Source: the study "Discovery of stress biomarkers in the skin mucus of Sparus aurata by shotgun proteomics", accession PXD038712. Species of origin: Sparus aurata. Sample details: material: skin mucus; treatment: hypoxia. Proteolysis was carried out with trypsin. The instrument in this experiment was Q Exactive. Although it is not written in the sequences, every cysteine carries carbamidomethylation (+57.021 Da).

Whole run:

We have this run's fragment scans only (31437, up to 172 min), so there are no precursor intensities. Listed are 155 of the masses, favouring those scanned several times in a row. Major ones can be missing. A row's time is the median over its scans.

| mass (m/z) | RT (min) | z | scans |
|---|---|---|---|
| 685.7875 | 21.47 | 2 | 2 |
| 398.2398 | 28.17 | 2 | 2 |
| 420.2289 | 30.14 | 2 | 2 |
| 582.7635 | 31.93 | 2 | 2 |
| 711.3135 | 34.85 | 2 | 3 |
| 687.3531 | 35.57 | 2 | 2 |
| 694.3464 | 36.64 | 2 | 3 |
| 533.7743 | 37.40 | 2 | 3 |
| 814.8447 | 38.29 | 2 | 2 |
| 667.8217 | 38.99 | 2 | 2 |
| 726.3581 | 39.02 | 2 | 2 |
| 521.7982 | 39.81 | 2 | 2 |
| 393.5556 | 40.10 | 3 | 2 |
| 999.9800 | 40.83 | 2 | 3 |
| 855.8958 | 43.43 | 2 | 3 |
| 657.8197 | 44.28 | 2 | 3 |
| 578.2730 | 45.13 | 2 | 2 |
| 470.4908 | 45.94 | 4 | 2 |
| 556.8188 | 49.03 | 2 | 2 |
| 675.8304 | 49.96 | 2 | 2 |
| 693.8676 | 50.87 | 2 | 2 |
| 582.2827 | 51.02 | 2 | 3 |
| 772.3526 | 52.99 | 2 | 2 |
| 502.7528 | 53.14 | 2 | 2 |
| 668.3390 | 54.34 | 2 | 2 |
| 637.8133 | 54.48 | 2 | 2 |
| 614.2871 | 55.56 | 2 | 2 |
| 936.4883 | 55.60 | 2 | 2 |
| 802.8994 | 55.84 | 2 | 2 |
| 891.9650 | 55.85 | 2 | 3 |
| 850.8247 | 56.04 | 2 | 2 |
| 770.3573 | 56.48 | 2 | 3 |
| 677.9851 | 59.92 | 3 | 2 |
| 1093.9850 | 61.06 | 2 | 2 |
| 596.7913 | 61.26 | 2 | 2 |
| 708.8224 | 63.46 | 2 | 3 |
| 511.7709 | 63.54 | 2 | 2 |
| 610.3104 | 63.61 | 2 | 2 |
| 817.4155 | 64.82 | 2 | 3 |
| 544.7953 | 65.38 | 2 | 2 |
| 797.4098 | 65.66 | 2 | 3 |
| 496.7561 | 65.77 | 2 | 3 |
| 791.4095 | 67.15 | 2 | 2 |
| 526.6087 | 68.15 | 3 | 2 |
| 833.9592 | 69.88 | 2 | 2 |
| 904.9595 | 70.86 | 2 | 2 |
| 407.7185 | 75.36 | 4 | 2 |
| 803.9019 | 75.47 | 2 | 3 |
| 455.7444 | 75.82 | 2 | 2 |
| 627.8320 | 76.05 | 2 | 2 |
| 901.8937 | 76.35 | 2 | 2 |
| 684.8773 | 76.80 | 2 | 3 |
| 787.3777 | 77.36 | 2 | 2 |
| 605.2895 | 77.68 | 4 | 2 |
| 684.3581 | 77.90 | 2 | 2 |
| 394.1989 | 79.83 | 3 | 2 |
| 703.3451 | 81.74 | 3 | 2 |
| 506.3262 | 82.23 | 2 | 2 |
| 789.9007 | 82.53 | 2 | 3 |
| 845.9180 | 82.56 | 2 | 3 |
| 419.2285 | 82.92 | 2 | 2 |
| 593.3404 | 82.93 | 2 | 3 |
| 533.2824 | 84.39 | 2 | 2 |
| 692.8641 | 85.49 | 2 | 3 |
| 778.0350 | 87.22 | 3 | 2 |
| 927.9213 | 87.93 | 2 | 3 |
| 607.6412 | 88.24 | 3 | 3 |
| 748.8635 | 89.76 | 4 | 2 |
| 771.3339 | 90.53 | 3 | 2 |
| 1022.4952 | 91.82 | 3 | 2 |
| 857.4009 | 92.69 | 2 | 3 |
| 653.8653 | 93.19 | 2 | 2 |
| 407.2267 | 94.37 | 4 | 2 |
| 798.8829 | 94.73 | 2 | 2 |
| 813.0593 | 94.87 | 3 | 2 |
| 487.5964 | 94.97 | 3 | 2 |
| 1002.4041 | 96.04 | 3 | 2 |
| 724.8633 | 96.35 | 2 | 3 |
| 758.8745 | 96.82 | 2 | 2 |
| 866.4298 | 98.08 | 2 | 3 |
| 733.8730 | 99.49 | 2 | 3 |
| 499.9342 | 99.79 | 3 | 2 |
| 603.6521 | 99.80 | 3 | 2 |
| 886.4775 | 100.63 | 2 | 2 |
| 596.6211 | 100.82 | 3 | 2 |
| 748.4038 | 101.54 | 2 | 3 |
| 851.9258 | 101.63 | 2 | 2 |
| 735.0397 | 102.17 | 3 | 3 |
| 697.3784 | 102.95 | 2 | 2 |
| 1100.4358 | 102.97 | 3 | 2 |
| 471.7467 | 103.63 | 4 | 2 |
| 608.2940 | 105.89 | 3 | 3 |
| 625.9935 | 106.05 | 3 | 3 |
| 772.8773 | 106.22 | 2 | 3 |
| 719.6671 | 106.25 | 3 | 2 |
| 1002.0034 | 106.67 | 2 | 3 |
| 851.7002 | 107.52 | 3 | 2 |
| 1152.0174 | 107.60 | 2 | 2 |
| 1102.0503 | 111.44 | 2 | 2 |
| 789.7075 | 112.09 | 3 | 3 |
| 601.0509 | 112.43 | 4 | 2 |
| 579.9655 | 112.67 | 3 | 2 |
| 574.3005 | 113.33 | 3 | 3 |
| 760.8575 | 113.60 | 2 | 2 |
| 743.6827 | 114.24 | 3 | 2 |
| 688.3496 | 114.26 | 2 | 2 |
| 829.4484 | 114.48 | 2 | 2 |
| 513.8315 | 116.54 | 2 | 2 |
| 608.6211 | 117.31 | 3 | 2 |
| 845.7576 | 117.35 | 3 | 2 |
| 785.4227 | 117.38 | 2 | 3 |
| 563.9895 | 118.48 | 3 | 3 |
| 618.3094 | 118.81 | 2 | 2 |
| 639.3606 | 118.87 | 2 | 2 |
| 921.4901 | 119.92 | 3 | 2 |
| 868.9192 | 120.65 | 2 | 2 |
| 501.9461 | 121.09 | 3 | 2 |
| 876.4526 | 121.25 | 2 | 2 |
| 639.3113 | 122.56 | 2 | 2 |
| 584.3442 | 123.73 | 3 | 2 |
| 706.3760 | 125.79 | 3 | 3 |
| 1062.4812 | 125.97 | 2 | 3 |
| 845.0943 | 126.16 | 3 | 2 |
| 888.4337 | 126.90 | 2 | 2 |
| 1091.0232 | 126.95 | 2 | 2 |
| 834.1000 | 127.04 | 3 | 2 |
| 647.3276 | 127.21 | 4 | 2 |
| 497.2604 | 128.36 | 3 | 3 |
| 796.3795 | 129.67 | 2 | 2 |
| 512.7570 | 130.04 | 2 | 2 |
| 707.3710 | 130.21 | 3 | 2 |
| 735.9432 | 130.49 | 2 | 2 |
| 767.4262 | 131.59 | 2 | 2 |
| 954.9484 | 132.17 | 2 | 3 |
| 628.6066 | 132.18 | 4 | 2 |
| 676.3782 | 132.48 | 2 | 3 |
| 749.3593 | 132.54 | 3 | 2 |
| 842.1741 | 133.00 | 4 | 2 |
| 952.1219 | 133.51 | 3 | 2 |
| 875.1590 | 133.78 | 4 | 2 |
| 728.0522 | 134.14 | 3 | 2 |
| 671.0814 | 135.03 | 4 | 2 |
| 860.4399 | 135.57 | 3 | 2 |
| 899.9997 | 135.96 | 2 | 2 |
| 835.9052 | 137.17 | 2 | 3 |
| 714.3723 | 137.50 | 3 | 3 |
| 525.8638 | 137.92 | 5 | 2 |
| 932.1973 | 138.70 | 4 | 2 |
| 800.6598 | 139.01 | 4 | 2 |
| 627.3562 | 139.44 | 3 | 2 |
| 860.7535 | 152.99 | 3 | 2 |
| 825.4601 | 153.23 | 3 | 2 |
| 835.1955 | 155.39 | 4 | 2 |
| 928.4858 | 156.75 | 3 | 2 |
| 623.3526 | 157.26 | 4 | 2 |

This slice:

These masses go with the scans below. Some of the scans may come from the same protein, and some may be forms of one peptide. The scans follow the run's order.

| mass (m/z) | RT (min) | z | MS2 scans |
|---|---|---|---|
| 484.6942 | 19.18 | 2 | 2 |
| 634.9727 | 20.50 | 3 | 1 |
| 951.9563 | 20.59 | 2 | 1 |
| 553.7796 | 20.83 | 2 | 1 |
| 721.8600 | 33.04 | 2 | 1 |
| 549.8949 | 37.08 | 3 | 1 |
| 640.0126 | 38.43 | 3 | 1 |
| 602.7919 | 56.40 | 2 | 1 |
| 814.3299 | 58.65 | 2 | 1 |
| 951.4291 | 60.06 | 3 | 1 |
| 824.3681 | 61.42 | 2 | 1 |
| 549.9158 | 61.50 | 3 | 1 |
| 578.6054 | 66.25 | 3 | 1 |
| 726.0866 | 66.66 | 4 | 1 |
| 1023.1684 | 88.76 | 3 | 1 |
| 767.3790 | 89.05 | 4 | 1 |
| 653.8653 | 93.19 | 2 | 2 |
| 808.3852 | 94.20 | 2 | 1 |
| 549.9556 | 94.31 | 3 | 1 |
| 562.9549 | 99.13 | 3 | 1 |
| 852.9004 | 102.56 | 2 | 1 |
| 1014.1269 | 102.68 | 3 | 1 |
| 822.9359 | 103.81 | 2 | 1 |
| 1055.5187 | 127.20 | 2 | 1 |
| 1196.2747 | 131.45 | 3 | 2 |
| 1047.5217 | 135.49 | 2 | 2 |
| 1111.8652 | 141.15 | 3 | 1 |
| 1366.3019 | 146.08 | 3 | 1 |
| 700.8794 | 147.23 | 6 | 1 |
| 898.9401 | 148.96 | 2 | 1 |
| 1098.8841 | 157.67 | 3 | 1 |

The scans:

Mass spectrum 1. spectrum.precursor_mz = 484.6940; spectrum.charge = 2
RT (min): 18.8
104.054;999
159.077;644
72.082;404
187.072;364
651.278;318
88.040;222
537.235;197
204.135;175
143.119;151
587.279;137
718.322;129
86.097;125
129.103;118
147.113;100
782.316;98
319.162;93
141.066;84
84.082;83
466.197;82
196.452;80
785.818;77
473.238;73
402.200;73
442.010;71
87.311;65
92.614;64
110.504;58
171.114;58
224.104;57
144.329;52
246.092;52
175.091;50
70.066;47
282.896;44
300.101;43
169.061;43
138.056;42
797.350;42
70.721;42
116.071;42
Fragment assignments:
147.113: y1
204.135: y2
319.162: y3
466.197: y4
537.235: y5
651.278: y6
782.316: y7
187.072: b2
129.103: y1-18
402.200: y4-64
473.238: y5-64
587.279: y6-64
718.322: y7-64
169.061: b2-18
300.101: b3-18
88.040: a1
159.077: a2
246.092: int. MN
84.082: Imm-K-17
104.054: Imm-M
Plausible peptides: {"DAMNAM[Oxidation]N[Deamidated]GK": "99%"}
From: Cold inducible RNA binding protein a (cirbpa, A0A671WTP3)

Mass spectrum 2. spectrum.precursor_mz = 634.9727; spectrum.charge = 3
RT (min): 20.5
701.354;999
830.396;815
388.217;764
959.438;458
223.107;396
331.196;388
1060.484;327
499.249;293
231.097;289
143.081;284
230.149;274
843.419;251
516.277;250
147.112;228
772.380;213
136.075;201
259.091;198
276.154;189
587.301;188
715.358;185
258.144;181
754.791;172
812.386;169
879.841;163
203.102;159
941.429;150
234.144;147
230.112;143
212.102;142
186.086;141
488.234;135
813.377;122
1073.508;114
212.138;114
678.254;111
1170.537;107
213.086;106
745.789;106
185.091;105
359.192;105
Fragment assignments:
147.112: y1
234.144: y2
331.196: y3
388.217: y4
516.277: y5
701.354: y7
830.396: y8
959.438: y9
1060.484: y10
230.149: b2
359.192: b3
488.234: b4
587.301: b5
715.358: b6
772.380: b7
843.419: b8
1073.508: b10
499.249: y5-17
812.386: y8-18
813.377: y8-17
941.429: y9-18
1170.537: y12-18
212.138: b2-18
185.091: int. PS
186.086: int. QG
203.102: int. TE-28
212.102: int. GAT-18
213.086: int. TE-18
230.112: int. GAT
231.097: int. TE
258.144: int. KE
259.091: int. EE
Plausible peptides: {"TKEEVQGATEEGQQGPSK": "99%"}
From: Aspartate--tRNA ligase, cytoplasmic (DARS1, A0A671XKG4)

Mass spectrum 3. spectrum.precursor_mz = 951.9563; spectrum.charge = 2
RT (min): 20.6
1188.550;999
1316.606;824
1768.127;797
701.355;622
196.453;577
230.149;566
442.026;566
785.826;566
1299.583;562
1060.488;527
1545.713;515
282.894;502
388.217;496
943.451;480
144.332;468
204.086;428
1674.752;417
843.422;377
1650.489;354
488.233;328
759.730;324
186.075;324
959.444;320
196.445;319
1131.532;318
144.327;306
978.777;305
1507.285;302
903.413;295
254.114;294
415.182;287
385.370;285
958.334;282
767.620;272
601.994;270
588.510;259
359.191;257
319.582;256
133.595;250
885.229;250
The same neutral mass as scan 2, at another charge and at about the same time. Recurring here: scan 2's b2, b3, b4, b8, y4, y7, y9 and y10.
Fragment assignments:
388.217: y4
701.355: y7
959.444: y9
1060.488: y10
1131.532: y11
1188.550: y12
1316.606: y13
230.149: b2
359.191: b3
488.233: b4
843.422: b8
1299.583: y13-17
943.451: precursor-17(2+)
Plausible peptides: {"TKEEVQGATEEGQQGPSK": "99%"}
From: Aspartate--tRNA ligase, cytoplasmic (DARS1, A0A671XKG4)

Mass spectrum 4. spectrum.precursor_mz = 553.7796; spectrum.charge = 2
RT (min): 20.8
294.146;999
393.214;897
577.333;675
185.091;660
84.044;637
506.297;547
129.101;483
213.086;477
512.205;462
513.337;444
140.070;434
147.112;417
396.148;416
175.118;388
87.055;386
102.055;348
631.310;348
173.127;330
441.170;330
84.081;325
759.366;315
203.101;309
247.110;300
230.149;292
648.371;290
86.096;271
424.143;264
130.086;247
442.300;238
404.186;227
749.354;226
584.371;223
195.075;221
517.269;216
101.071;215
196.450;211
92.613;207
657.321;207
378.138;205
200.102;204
Fragment assignments:
147.112: y1
294.146: y2
393.214: y3
506.297: y4
577.333: y5
648.371: y6
129.101: y1-18
130.086: y1-17
230.149: y2-64
442.300: y4-64
513.337: y5-64
584.371: y6-64
213.086: b2-18
441.170: b4-18
512.205: b5-18
102.055: a1
203.101: a2
247.110: int. VM[Oxidation]
84.044: Imm-E-18
84.081: Imm-K-17
86.096: Imm-L/I
87.055: Imm-N
Plausible peptides: {"ETNNAAIVM[Oxidation]K": "99%"}
From: Glia maturation factor (GMFB, A0A671X6W1)
Probable co-eluting peptide: VTM[Oxidation]QNLNDR/2 at m/z 553.77, with y1 175.118, y3 404.186, y4 517.269, y5 631.310, y6 759.366

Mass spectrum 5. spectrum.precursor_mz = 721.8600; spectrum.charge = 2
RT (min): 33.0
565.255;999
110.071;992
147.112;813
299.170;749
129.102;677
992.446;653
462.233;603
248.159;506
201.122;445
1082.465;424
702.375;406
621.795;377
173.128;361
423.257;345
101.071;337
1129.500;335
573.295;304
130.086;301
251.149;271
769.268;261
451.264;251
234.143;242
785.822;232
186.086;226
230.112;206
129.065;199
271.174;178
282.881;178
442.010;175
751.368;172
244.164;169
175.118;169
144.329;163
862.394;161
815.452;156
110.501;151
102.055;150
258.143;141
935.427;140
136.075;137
Fragment assignments:
147.112: y1
248.159: y2
935.427: y8
992.446: y9
1129.500: y10
565.255: y10(2+)
621.795: y11(2+)
201.122: b2
451.264: b4
751.368: b7
1082.465: b10
129.102: y1-18
130.086: y1-17
173.128: a2
251.149: int. IH
101.071: Imm-Q
102.055: Imm-E
110.071: Imm-H
Plausible peptides: {"SIIHGDQSEDITK": "99%"}
From: Crystallin beta-gamma domain containing 1a (crybg1a, A0A671W128)

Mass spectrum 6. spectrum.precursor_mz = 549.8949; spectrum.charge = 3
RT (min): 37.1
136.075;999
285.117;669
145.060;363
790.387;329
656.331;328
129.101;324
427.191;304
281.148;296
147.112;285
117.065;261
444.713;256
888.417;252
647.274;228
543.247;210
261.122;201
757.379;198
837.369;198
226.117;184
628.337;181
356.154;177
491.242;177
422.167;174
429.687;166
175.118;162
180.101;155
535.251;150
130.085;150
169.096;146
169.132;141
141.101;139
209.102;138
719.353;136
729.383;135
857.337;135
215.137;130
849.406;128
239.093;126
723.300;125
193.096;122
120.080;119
Fragment assignments:
285.117: y2
356.154: y3
427.191: y4
647.274: y6
145.060: b2
723.300: b7
117.065: a2
136.075: Imm-Y
Plausible peptides: {"SGSYRDGYDGYAAHE": "90%"}
From: Cold inducible RNA binding protein a (cirbpa, A0A671WTP3)
Probable co-eluting peptide: AREEGLTPQQICDK/3 at m/z 548.94, with y1 147.112, y3 422.167, y4 535.251, b5 543.247, b6 656.331, b7 757.379, y7 888.417

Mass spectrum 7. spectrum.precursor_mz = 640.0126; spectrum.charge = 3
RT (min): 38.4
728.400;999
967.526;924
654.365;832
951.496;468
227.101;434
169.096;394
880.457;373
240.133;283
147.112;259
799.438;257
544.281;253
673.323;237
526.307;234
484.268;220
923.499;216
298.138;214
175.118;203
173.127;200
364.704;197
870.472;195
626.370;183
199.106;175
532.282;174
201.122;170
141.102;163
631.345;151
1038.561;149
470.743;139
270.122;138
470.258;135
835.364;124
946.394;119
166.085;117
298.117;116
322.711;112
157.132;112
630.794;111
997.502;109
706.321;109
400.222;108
Fragment assignments:
175.118: y1
532.282: y4
631.345: y5
728.400: y6
364.704: y6(2+)
799.438: y7
400.222: y7(2+)
870.472: y8
967.526: y9
484.268: y9(2+)
1038.561: y10
526.307: b5
654.365: b6
880.457: b8
951.496: b9
626.370: a6
923.499: a9
141.102: int. AP-28
169.096: int. AP
199.106: int. PE-28
227.101: int. PE
240.133: int. APA
298.138: int. PEA
Plausible peptides: {"RALGQQPEAPAAPVQTQR": "99%"}
From: Protein transport protein Sec31A (SEC31A, A0A671WPR0)

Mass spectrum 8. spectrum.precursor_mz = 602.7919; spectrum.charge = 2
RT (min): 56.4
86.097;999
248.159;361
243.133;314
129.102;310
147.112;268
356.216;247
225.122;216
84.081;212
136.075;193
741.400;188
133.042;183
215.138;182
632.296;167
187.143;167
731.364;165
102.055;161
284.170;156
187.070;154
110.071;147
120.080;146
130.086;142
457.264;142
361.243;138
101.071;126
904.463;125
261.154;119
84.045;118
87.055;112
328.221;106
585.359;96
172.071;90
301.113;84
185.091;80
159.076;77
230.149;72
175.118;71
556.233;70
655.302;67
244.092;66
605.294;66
Fragment assignments:
147.112: y1
284.170: y2
741.400: y6
904.463: y7
172.071: b3
301.113: b4
129.102: y1-18
130.086: y1-17
87.055: a2
244.092: int. GGE
84.045: Imm-E-18
84.081: Imm-K-17
86.097: Imm-L/I
102.055: Imm-E
110.071: Imm-H
136.075: Imm-Y
Plausible peptides: {"GGGEYGLTWHK": "99%"}
From: Prolyl endopeptidase (LOC115579481, A0A671VWZ2)

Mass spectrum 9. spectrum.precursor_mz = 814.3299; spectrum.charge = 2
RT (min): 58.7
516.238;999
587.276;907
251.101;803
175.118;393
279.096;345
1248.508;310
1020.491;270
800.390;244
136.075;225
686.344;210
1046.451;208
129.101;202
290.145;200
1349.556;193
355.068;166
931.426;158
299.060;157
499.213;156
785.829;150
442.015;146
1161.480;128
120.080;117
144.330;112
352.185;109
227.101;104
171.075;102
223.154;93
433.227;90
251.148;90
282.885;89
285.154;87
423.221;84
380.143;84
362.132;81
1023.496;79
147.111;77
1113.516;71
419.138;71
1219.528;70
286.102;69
Fragment assignments:
175.118: y1
290.145: y2
516.238: y4
587.276: y5
686.344: y6
800.390: y7
931.426: y8
1046.451: y9
1161.480: y10
1248.508: y11
1349.556: y12
279.096: b2
380.143: b3
499.213: y4-17
362.132: b3-18
251.101: a2
227.101: int. PE
285.154: int. NVA
419.138: int. TSDD
136.075: Imm-Y
Plausible peptides: {"DYTSDDMNVAPEDR": "99%"}
From: ARF guanine nucleotide exchange factor 1 (ARFGEF1, A0A671YJR3)

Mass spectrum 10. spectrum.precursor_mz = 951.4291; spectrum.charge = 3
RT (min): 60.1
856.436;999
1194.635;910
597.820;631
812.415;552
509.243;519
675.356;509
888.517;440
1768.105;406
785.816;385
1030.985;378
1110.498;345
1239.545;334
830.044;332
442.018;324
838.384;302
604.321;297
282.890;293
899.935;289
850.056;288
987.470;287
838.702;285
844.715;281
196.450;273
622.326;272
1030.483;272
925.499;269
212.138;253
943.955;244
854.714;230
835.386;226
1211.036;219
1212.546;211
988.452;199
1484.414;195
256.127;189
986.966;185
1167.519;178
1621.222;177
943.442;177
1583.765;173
Fragment assignments:
604.321: y5
675.356: y6
812.415: y7
925.499: y8
1194.635: y11
597.820: y11(2+)
899.935: y17(2+)
986.966: y19(2+)
1030.483: y20(2+)
1110.498: y21(2+)
1167.519: y22(2+)
1211.036: y23(2+)
1239.545: y24(2+)
256.127: b3-18
987.470: y19(2+) M+1
1030.985: y20(2+) M+1
Plausible peptides: {"VSSTGSNCSSSSEGETTPTALHAGICVR": "99%"}
From: Ubiquitin carboxyl-terminal hydrolase 24 (usp24, A0A671UTA1)

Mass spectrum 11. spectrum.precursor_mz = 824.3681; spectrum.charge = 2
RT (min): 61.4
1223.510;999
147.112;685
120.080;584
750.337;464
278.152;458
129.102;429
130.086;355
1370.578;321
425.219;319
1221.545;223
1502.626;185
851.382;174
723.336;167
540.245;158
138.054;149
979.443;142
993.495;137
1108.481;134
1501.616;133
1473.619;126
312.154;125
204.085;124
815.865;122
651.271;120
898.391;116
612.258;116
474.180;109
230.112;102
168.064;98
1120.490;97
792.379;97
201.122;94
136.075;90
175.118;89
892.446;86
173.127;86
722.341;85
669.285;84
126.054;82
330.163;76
Fragment assignments:
147.112: y1
278.152: y2
425.219: y3
540.245: y4
669.285: y5
898.391: y7
723.336: y11(2+)
651.271: b5
750.337: b6
851.382: b7
979.443: b8
1108.481: b9
1223.510: b10
612.258: b10(2+)
1370.578: b11
1501.616: b12
129.102: y1-18
130.086: y1-17
722.341: a6
1473.619: a12
173.127: int. VT-28
201.122: int. VT
230.112: int. TQ
474.180: int. TQED
120.080: Imm-F
136.075: Imm-Y
1502.626: b12 M+1
Plausible peptides: {"SDREYVTQEDFMK": "99%"}
From: 26S proteasome regulatory subunit 10B (PSMC6, A0A671TVJ8)

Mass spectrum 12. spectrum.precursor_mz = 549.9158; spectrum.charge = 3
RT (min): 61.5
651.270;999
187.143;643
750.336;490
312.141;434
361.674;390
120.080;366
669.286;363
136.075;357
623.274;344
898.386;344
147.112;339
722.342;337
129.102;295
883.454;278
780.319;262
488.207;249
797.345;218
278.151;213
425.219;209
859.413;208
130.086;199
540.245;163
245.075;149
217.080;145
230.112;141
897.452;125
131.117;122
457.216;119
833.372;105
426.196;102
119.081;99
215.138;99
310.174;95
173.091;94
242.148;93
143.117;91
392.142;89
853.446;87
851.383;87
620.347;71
Same neutral mass as scan 11, at another charge and at about the same time. Recurring here: that scan's b6, b7, y1, y2, y3, y4, y5 and y7.
Fragment assignments:
147.112: y1
278.151: y2
425.219: y3
540.245: y4
669.286: y5
797.345: y6
898.386: y7
488.207: b4
651.270: b5
750.336: b6
851.383: b7
426.196: b7(2+)
129.102: y1-18
130.086: y1-17
780.319: y6-17
833.372: b7-18
623.274: a5
722.342: a6
217.080: int. ED-28
230.112: int. TQ
245.075: int. ED
392.142: int. EDF
120.080: Imm-F
136.075: Imm-Y
Plausible peptides: {"SDREYVTQEDFMK": "99%"}
From: 26S proteasome regulatory subunit 10B (PSMC6, A0A671TVJ8)

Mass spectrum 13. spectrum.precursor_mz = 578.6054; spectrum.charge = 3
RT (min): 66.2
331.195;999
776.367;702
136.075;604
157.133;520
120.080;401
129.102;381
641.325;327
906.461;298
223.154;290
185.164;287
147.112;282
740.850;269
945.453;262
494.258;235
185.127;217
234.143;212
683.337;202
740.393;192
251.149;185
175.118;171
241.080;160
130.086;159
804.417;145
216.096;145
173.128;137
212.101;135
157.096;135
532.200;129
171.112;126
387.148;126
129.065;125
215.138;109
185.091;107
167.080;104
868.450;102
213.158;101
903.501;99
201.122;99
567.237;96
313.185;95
Fragment assignments:
147.112: y1
234.143: y2
331.195: y3
494.258: y4
641.325: y5
740.393: y6
868.450: y7
387.148: b3
129.102: y1-18
130.086: y1-17
313.185: y3-18
157.096: y3-18(2+)
241.080: b2-17
532.200: b4-18
167.080: int. PS-18
185.091: int. PS
216.096: int. SQ
120.080: Imm-F
136.075: Imm-Y
Plausible peptides: {"QEEYQTSQVFYPSK": "99%"}
From: Prolyl endopeptidase (LOC115579481, A0A671VWZ2)

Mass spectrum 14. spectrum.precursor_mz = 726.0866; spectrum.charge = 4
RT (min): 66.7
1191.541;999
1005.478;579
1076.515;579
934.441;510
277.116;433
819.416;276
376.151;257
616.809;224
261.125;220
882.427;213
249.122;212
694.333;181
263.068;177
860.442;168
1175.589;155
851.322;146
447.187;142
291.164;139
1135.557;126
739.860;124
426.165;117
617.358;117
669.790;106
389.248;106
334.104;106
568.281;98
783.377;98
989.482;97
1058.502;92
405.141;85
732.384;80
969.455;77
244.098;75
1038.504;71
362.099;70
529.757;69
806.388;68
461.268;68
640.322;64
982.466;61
Fragment assignments:
739.860: y13(2+)
783.377: y14(2+)
882.427: y16(2+)
969.455: y18(2+)
851.322: b8
426.165: b8(2+)
Plausible peptides: {"HHSDASTDLSSPTSPSSQFSQREDGLK": "60%", "another sequence or form": "40%"}
From: Crystallin beta-gamma domain containing 1a (crybg1a, A0A671W128), if the peptide is right

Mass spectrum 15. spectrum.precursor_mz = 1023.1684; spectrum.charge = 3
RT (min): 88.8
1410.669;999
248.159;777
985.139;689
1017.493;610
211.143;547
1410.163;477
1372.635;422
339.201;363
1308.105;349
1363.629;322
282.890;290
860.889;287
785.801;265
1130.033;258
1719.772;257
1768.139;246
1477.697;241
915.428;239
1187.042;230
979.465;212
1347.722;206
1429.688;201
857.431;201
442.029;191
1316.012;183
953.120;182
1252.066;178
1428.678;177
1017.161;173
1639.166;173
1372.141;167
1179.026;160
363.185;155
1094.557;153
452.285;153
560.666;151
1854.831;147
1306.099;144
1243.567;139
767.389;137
Fragment assignments:
248.159: y2
363.185: y3
1719.772: y16
1187.042: y22(2+)
1308.105: y24(2+)
1372.141: y25(2+)
1428.678: y26(2+)
985.139: y27(3+)
211.143: b2
452.285: b4
1347.722: b12
767.389: b14(2+)
1410.163: b26(2+)
1363.629: y25-17(2+)
1017.161: precursor-17(3+)
339.201: int. PLQ
1017.493: precursor-17(3+) M+1
1372.635: y25(2+) M+1
1410.669: b26(2+) M+1
Plausible peptides: {"LPLQLEDAVRPDGEGEEEGRATVNQDTK via the M+1 peak": "45%", "LPLQLEDAVRPDGEGEEEGRATVN[Deamidated]QDTK": "25%", "LPLQLEDAVRPDGEGEEEGRATVNQ[Deamidated]DTK": "10%", "another sequence or form": "20%"}
From: Aspartate--tRNA ligase, cytoplasmic (DARS1, A0A671XKG4), if the peptide is right

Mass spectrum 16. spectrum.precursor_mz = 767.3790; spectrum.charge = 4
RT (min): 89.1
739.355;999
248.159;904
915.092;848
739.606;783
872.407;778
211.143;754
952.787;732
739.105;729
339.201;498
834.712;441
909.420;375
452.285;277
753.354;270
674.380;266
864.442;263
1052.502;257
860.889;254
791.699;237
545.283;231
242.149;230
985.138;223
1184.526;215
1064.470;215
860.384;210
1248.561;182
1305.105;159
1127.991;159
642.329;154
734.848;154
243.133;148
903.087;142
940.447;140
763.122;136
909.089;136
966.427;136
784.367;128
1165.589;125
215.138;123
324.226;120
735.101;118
Fragment assignments:
248.159: y2
545.283: y10(2+)
860.384: y16(2+)
966.427: y18(2+)
753.354: y21(3+)
791.699: y22(3+)
834.712: y23(3+)
872.407: y24(3+)
915.092: y25(3+)
952.787: y26(3+)
985.138: y27(3+)
739.105: y27(4+)
211.143: b2
324.226: b3
452.285: b4
940.447: b26(3+)
763.122: precursor-17(4+)
215.138: int. LE-28
242.149: int. LQ
243.133: int. LE
339.201: int. PLQ
739.355: y27(4+) M+1
739.606: y27(4+) M+2
860.889: y16(2+) M+1
Plausible peptides: {"LPLQLEDAVRPDGEGEEEGRATVNQDTK": "90%"}
From: Aspartate--tRNA ligase, cytoplasmic (DARS1, A0A671XKG4)

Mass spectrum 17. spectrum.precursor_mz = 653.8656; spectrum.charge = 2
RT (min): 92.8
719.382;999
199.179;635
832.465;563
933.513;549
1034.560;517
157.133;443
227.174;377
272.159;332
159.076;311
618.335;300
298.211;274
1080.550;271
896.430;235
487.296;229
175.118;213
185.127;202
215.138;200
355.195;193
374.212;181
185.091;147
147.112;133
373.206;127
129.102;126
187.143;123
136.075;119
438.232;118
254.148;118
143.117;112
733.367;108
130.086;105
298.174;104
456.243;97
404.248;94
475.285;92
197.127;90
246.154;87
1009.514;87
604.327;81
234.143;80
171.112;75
Fragment assignments:
147.112: y1
234.143: y2
404.248: y4
475.285: y5
604.327: y6
733.367: y7
896.430: y8
1009.514: y9
1080.550: y10
227.174: b2
298.211: b3
129.102: y1-18
130.086: y1-17
199.179: a2
136.075: Imm-Y
Plausible peptides: {"LIALYEEAGISK": "99%"}
From: Transaldolase (TALDO1, A0A671TRA6)
Probable co-eluting peptide: TGLTTLTMIQAR/2 at m/z 653.36, with b2 159.076, y1 175.118, y2 246.154, b3 272.159, b4 373.206, y3 374.212, y4 487.296, y5 618.335, y6 719.382, y7 832.465, y8 933.513, y9 1034.560

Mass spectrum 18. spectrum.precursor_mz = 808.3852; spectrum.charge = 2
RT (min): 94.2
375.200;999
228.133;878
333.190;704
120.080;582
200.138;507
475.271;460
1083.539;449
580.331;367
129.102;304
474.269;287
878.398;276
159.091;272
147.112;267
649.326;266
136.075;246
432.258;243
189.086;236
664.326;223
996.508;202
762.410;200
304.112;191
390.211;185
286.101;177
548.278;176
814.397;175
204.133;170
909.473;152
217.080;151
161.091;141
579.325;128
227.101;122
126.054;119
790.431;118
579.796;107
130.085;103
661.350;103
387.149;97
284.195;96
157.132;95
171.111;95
Fragment assignments:
147.112: y1
204.133: y2
390.211: y3
548.278: y5
649.326: y6
762.410: y7
909.473: y8
996.508: y9
1083.539: y10
189.086: b2
304.112: b3
129.102: y1-18
130.085: y1-17
286.101: b3-18
387.149: b4-18
161.091: a2
120.080: Imm-F
159.091: Imm-W
Plausible peptides: {"TSDTQSSFLTGTWGK": "99%"}
From: Ubiquitin carboxyl-terminal hydrolase 24 (usp24, A0A671UTA1)

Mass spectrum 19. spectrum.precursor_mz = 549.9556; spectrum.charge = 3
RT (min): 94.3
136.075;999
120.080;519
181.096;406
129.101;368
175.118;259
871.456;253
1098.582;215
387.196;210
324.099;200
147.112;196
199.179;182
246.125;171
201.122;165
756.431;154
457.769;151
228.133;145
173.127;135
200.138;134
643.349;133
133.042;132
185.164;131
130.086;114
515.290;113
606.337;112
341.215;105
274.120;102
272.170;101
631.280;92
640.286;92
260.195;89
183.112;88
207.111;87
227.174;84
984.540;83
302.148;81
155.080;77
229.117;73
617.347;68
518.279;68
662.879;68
Fragment assignments:
175.118: y1
387.196: y3
515.290: y4
643.349: y5
756.431: y6
871.456: y7
984.540: y8
1098.582: y9
606.337: y10(2+)
662.879: y11(2+)
324.099: b2
199.179: int. LI-28
200.138: int. IN-28
201.122: int. ID-28
227.174: int. LI
228.133: int. IN
229.117: int. ID
246.125: int. CL-28
274.120: int. CL
341.215: int. LIN
133.042: Imm-C(cam)
136.075: Imm-Y
Plausible peptides: {"YCLINIDIQKPDR": "99%"}
From: Prolyl endopeptidase (LOC115579481, A0A671VWZ2)

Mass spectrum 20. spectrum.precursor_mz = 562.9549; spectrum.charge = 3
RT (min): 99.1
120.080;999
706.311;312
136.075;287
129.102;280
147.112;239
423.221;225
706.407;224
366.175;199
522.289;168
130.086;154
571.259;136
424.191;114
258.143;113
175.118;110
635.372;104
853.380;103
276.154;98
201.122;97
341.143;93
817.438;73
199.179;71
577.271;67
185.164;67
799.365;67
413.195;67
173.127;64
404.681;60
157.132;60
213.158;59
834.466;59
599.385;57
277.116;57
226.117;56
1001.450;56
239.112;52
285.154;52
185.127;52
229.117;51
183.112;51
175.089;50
Fragment assignments:
147.112: y1
276.154: y2
423.221: y3
522.289: y4
635.372: y5
706.407: y6
834.466: y7
229.117: b2
366.175: b3
577.271: b5
706.311: b6
853.380: b7
129.102: y1-18
130.086: y1-17
258.143: y2-18
817.438: y7-17
201.122: a2
157.132: int. AL-28
185.127: int. AL
185.164: int. LV-28
213.158: int. LV
277.116: int. EF
341.143: int. PNE
120.080: Imm-F
Plausible peptides: {"VEHPNEFQALVFEK": "99%"}
From: Crystallin beta-gamma domain containing 1a (crybg1a, A0A671W128)

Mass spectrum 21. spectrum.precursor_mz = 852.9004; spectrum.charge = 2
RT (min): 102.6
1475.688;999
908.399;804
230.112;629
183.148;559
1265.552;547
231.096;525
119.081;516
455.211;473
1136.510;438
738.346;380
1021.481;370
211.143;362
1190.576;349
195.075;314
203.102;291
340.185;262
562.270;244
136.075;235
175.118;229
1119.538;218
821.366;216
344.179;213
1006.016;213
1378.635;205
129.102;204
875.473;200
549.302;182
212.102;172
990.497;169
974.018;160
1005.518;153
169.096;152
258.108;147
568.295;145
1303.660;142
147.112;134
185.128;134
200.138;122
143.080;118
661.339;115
Fragment assignments:
175.118: y1
562.270: y4
661.339: y5
821.366: y6
908.399: y7
1021.481: y8
1136.510: y9
1265.552: y10
1378.635: y11
1475.688: y12
738.346: y12(2+)
230.112: b2
212.102: b2-18
183.148: int. PL-28
211.143: int. PL
340.185: int. PLE
455.211: int. PLED
568.295: int. PLEDI
Plausible peptides: {"TQPLEDISCVSWNR": "99%"}
From: Protein transport protein Sec31A (SEC31A, A0A671WPR0)
Probable co-eluting peptide: AAAGELAEDSGLCVLAR/2 at m/z 851.93, with b2 143.080, y8 875.473, y9 990.497, y10 1119.538, y11 1190.576, y12 1303.660

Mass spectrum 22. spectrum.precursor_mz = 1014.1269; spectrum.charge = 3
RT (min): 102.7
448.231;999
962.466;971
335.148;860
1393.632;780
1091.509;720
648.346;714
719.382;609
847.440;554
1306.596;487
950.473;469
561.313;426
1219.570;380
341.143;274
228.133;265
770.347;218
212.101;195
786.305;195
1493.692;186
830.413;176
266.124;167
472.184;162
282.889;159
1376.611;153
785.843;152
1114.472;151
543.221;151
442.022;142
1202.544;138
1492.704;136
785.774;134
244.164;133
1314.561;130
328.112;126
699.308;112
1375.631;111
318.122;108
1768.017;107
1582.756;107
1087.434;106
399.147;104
Fragment assignments:
335.148: y2
448.231: y3
561.313: y4
648.346: y5
719.382: y6
847.440: y7
962.466: y8
1091.509: y9
1219.570: y10
1306.596: y11
1393.632: y12
1492.704: y13
228.133: b2
318.122: y2-17
830.413: y7-17
1202.544: y10-17
1375.631: y12-18
1376.611: y12-17
212.101: int. PN
341.143: int. PNE
Plausible peptides: {"NLPNEM[Oxidation]ANETAESEVSSQEDQASIICR via the M+2 peak": "80%", "NLPN[Deamidated]EM[Oxidation]ANETAESEVSSQEDQASIICR via the M+1 peak": "5%", "another sequence or form": "15%"}
Deamidation and a 13C precursor both add about 1 Da.
From: Crystallin beta-gamma domain containing 1a (crybg1a, A0A671W128)

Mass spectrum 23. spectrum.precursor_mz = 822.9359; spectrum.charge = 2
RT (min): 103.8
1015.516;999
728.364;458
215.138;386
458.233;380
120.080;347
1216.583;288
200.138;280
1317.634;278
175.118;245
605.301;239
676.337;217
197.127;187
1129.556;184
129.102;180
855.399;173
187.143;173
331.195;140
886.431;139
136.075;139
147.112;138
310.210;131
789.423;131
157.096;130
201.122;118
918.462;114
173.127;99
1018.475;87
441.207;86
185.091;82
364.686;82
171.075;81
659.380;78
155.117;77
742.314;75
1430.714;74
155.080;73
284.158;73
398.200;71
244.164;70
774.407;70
Fragment assignments:
175.118: y1
458.233: y4
605.301: y5
676.337: y6
789.423: y7
918.462: y8
1015.516: y9
1129.556: y10
1216.583: y11
1317.634: y12
1430.714: y13
215.138: b2
441.207: y4-17
197.127: b2-18
310.210: b3-18
187.143: a2
155.080: int. PG
120.080: Imm-F
Plausible peptides: {"ITITSNPEIAFPGER": "99%"}
From: Unc-45 myosin chaperone A (UNC45A, A0A671Y9B2)

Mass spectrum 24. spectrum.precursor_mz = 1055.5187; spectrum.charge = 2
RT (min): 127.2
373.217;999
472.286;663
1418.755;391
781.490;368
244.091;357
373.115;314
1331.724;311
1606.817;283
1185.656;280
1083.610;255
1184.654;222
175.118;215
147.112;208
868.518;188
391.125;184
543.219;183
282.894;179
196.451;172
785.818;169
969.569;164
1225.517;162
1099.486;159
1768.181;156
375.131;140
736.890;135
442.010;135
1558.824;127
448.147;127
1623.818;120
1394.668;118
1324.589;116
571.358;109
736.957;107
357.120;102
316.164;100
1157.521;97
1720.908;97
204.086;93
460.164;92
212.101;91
Fragment assignments:
175.118: y1
373.217: y3
472.286: y4
571.358: y5
781.490: y7
868.518: y8
969.569: y9
1083.610: y10
1184.654: y11
1331.724: y12
1418.755: y13
1606.817: y15
244.091: b2
391.125: b3
373.115: b3-18
543.219: b5-18
1185.656: y11 M+1
Plausible peptides: {"ENM[Oxidation]IGMSFTNTSPLVVPTR": "98%"}
From: Uncharacterized oxidoreductase YjmC-like (LOC115587339, A0A671UD72)

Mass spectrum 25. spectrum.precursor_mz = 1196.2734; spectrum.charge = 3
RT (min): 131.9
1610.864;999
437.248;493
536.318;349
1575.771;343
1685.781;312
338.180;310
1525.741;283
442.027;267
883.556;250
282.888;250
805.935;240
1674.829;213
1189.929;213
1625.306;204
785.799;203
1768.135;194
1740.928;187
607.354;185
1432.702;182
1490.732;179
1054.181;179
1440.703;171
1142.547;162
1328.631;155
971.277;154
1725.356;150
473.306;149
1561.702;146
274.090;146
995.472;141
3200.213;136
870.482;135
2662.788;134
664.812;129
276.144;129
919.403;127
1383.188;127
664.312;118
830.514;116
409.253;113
Fragment assignments:
473.306: y5
883.556: y9
1610.864: y16
805.935: y16(2+)
1432.702: y27(2+)
1525.741: y29(2+)
338.180: b3
437.248: b4
536.318: b5
607.354: b6
995.472: b10
1142.547: b11
664.312: b13(2+)
1440.703: b14
409.253: a4
1189.929: precursor-18(3+)
664.812: b13(2+) M+1
Plausible peptides: {"HTVVVADTGDFNAIDEYKPQDATTNPSLILAAAK via the M+1 peak": "85%", "another sequence or form": "15%"}
From: Transaldolase (TALDO1, A0A671TRA6)

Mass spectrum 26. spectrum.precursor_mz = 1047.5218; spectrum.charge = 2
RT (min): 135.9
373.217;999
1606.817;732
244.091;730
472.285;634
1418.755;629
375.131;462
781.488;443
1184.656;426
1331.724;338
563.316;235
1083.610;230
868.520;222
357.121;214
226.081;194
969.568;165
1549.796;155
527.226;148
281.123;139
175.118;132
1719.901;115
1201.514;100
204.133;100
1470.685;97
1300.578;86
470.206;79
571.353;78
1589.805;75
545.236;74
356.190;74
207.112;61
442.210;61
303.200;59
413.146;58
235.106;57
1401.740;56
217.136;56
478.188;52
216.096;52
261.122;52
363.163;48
Relative to scan 24, the neutral mass is about 15.99 Da lighter. Recurring here: scan 24's y7, y8, y9, y10, y11, y12, y13 and y15. Moved by the same mass: that scan's b3 to 375.131.
Fragment assignments:
175.118: y1
373.217: y3
472.285: y4
571.353: y5
781.488: y7
868.520: y8
969.568: y9
1083.610: y10
1184.656: y11
1331.724: y12
1418.755: y13
1549.796: y14
1606.817: y15
1719.901: y16
244.091: b2
375.131: b3
545.236: b5
356.190: y3-17
1401.740: y13-17
226.081: b2-18
357.121: b3-18
470.206: b4-18
527.226: b5-18
216.096: a2
207.112: int. SF-28
235.106: int. SF
363.163: int. FTN
Plausible peptides: {"ENMIGMSFTNTSPLVVPTR": "99%"}
From: Uncharacterized oxidoreductase YjmC-like (LOC115587339, A0A671UD72)

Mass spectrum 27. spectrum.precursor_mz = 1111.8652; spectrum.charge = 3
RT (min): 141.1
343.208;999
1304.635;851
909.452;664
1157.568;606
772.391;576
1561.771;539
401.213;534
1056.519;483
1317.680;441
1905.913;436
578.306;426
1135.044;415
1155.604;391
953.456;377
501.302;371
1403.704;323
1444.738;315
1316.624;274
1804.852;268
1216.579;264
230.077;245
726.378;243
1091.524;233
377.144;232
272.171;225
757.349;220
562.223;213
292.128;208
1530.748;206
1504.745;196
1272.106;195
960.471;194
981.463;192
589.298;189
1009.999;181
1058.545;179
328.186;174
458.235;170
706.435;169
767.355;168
Fragment assignments:
272.171: y2
343.208: y3
458.235: y4
772.391: y7
909.452: y8
1056.519: y9
1157.568: y10
1304.635: y11
1403.704: y12
1504.745: y13
1561.771: y14
1804.852: y16
1905.913: y17
953.456: y17(2+)
1009.999: y18(2+)
1091.524: y19(2+)
1135.044: y20(2+)
1216.579: y21(2+)
328.186: b3
589.298: b5
757.349: b7-17
230.077: int. DN
292.128: int. QY
377.144: int. DNF
Plausible peptides: {"LVDNFNAQYSYITNEGTVFTFHSNLDAPR": "99%"}
From: Prolyl endopeptidase (LOC115579481, A0A671VWZ2)

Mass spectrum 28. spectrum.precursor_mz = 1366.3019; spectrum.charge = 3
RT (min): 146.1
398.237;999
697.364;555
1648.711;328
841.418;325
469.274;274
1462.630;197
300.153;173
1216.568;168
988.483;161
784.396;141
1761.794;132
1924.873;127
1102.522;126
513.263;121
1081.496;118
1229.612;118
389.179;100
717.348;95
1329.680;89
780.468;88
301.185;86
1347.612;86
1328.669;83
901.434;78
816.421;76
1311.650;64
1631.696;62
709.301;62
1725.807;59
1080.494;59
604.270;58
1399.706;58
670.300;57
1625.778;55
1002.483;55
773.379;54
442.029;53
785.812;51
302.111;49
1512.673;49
Fragment assignments:
301.185: y3
398.237: y4
469.274: y5
697.364: y7
784.396: y8
841.418: y9
988.483: y10
1102.522: y11
1216.568: y12
1347.612: y13
1462.630: y14
1648.711: y15
1761.794: y16
300.153: b3
513.263: b5
773.379: b7
901.434: b8
1002.483: b9
1229.612: b11
1328.669: b12
1399.706: b13
1631.696: y15-17
1311.650: b12-17
302.111: int. WD
389.179: int. PYQ
604.270: int. PYQTN
717.348: int. PYQTNL
1329.680: b12 M+1
Plausible peptides: {"ALDVNPYQTNLVASGGNESEIYIWDMNNFGSPMAPGPK": "99%"}
From: Protein transport protein Sec31A (SEC31A, A0A671WPR0)

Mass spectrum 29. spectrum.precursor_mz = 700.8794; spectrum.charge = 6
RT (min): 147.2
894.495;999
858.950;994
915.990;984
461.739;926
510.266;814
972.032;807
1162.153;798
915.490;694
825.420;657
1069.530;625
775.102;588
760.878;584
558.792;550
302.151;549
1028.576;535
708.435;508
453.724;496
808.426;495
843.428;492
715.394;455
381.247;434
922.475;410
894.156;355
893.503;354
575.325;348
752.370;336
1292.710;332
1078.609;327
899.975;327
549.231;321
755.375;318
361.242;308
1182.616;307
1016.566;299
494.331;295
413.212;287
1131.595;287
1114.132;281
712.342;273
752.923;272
Fragment assignments:
361.242: y3
708.435: y6
715.394: y12(2+)
808.426: y14(2+)
858.950: y15(2+)
915.490: y16(2+)
972.032: y17(2+)
1028.576: y18(2+)
1162.153: y21(2+)
775.102: y21(3+)
894.156: y24(3+)
712.342: b6
825.420: b7
413.212: b7(2+)
922.475: b8
461.739: b8(2+)
510.266: b9(2+)
558.792: b10(2+)
760.878: b14(2+)
381.247: int. PAVL
494.331: int. PAVLL
575.325: int. PLHNL
894.495: y24(3+) M+1
915.990: y16(2+) M+1
Plausible peptides: {"YSPLHNLPPPPYSGPPYPAVLLLTADHDDRVVPLHTLK": "90%"}
From: Prolyl endopeptidase (LOC115579481, A0A671VWZ2)

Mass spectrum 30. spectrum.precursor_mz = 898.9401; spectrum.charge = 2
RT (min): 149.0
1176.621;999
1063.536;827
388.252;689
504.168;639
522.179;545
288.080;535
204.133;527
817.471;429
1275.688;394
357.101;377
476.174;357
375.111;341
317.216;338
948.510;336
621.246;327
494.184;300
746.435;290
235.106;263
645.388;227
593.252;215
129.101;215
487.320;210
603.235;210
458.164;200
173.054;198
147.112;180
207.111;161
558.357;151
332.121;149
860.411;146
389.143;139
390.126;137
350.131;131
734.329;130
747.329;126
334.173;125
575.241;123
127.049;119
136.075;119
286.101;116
Fragment assignments:
147.112: y1
204.133: y2
317.216: y3
388.252: y4
487.320: y5
558.357: y6
645.388: y7
746.435: y8
817.471: y9
948.510: y10
1063.536: y11
1176.621: y12
1275.688: y13
173.054: b2
288.080: b3
375.111: b4
522.179: b5
621.246: b6
734.329: b7
129.101: y1-18
357.101: b4-18
504.168: b5-18
603.235: b6-18
494.184: a5
593.252: a6
207.111: int. SF-28
235.106: int. SF
332.121: int. DSF-18
334.173: int. SFV
350.131: int. DSF
Plausible peptides: {"DGDSFVLDMATSAVALGK": "99%"}
From: Uncharacterized oxidoreductase YjmC-like (LOC115587339, A0A671UD72)

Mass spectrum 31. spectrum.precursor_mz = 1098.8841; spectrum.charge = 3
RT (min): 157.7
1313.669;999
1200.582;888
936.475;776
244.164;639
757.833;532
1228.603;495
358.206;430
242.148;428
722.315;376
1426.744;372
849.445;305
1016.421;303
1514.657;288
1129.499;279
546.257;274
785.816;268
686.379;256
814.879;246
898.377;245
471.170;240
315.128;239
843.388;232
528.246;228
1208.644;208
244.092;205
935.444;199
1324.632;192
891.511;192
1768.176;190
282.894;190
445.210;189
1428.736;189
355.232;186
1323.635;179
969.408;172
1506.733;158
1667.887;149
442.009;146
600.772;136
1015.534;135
Fragment assignments:
244.164: y2
358.206: y3
686.379: y6
849.445: y7
936.475: y8
1200.582: y10
1313.669: y11
1426.744: y12
1667.887: y14
445.210: b4
546.257: b5
1016.421: b9
1129.499: b10
1514.657: b14
528.246: b5-18
242.148: int. IQ
244.092: int. NE
315.128: int. ANE
355.232: int. IQL
471.170: int. PDEE
Plausible peptides: {"IAMETPDEEIANEAIQLIITYSYTNLNPK": "99%"}
From: Ubiquitin carboxyl-terminal hydrolase 24 (usp24, A0A671UTA1)

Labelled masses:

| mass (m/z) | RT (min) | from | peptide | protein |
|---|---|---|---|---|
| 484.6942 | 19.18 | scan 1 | DAMNAM[Oxidation]N[Deamidated]GK | cirbpa |
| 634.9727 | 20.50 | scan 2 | TKEEVQGATEEGQQGPSK | DARS1 |
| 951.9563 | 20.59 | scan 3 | TKEEVQGATEEGQQGPSK | DARS1 |
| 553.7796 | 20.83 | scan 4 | ETNNAAIVM[Oxidation]K | GMFB |
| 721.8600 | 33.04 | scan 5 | SIIHGDQSEDITK | crybg1a |
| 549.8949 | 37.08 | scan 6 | SGSYRDGYDGYAAHE | cirbpa |
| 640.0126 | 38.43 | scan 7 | RALGQQPEAPAAPVQTQR | SEC31A |
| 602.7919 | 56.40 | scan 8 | GGGEYGLTWHK | Prolyl endopeptidase (A0A671VWZ2) |
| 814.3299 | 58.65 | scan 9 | DYTSDDMNVAPEDR | ARFGEF1 |
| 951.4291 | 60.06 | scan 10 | VSSTGSNCSSSSEGETTPTALHAGICVR | usp24 |
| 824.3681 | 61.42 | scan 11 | SDREYVTQEDFMK | PSMC6 |
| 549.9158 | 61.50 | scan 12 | SDREYVTQEDFMK | PSMC6 |
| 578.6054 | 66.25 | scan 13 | QEEYQTSQVFYPSK | Prolyl endopeptidase (A0A671VWZ2) |
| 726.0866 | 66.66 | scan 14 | HHSDASTDLSSPTSPSSQFSQREDGLK (uncertain) | crybg1a, if the peptide is right |
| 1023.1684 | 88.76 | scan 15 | LPLQLEDAVRPDGEGEEEGRATVNQDTK via the M+1 peak (only a guess) | DARS1, if the peptide is right |
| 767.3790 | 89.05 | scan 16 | LPLQLEDAVRPDGEGEEEGRATVNQDTK | DARS1 |
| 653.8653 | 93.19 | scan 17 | LIALYEEAGISK | TALDO1 |
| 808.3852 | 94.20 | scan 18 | TSDTQSSFLTGTWGK | usp24 |
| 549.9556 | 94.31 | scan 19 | YCLINIDIQKPDR | Prolyl endopeptidase (A0A671VWZ2) |
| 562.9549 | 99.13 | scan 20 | VEHPNEFQALVFEK | crybg1a |
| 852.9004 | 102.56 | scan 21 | TQPLEDISCVSWNR | SEC31A |
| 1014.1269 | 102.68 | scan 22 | NLPNEM[Oxidation]ANETAESEVSSQEDQASIICR via the M+2 peak (uncertain) | crybg1a |
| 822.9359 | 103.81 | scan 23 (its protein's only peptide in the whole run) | ITITSNPEIAFPGER | UNC45A (rests on one peptide) |
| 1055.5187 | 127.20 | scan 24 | ENM[Oxidation]IGMSFTNTSPLVVPTR | Uncharacterized oxidoreductase YjmC-like (A0A671UD72) |
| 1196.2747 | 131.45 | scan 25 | HTVVVADTGDFNAIDEYKPQDATTNPSLILAAAK via the M+1 peak | TALDO1 |
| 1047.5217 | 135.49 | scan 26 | ENMIGMSFTNTSPLVVPTR | Uncharacterized oxidoreductase YjmC-like (A0A671UD72) |
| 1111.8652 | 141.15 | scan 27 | LVDNFNAQYSYITNEGTVFTFHSNLDAPR | Prolyl endopeptidase (A0A671VWZ2) |
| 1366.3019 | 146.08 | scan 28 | ALDVNPYQTNLVASGGNESEIYIWDMNNFGSPMAPGPK | SEC31A |
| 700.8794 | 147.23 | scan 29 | YSPLHNLPPPPYSGPPYPAVLLLTADHDDRVVPLHTLK | Prolyl endopeptidase (A0A671VWZ2) |
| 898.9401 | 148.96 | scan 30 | DGDSFVLDMATSAVALGK | Uncharacterized oxidoreductase YjmC-like (A0A671UD72) |
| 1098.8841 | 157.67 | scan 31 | IAMETPDEEIANEAIQLIITYSYTNLNPK | usp24 |

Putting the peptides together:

- Scans 1 and 6: 2 peptides of Cold inducible RNA binding protein a (cirbpa, A0A671WTP3). These scans cover residues 61-69 and 168-182 of its 182 residues.
- Scans 2, 3 and 16: 2 peptides of Aspartate--tRNA ligase, cytoplasmic (DARS1, A0A671XKG4). These scans cover residues 2-19 and 182-209 of its 531 residues. Scan 15 may belong here too.
- Scans 5, 20 and 22: 3 peptides of Crystallin beta-gamma domain containing 1a (crybg1a, A0A671W128). These scans cover residues 491-517, 1514-1526 and 2157-2170 of its 2667 residues. Scan 14 may belong here too.
- Scans 7, 21 and 28: 3 peptides of Protein transport protein Sec31A (SEC31A, A0A671WPR0). These scans cover residues 127-178 and 982-999 of its 1463 residues.
- Scans 8, 13, 19, 27 and 29: 5 peptides of Prolyl endopeptidase (LOC115579481, A0A671VWZ2). These scans cover residues 282-323, 432-445, 506-516 and 614-651 of its 710 residues.
- Scans 10, 18 and 31: 3 peptides of Ubiquitin carboxyl-terminal hydrolase 24 (usp24, A0A671UTA1). These scans cover residues 600-614, 831-859 and 1373-1400 of its 2616 residues.
- Scans 17 and 25: 2 peptides of Transaldolase (TALDO1, A0A671TRA6). These scans cover residues 22-55 and 126-137 of its 339 residues.
- Scans 24, 26 and 30: 2 peptides of Uncharacterized oxidoreductase YjmC-like (LOC115587339, A0A671UD72). These scans cover residues 133-151 and 170-187 of its 362 residues.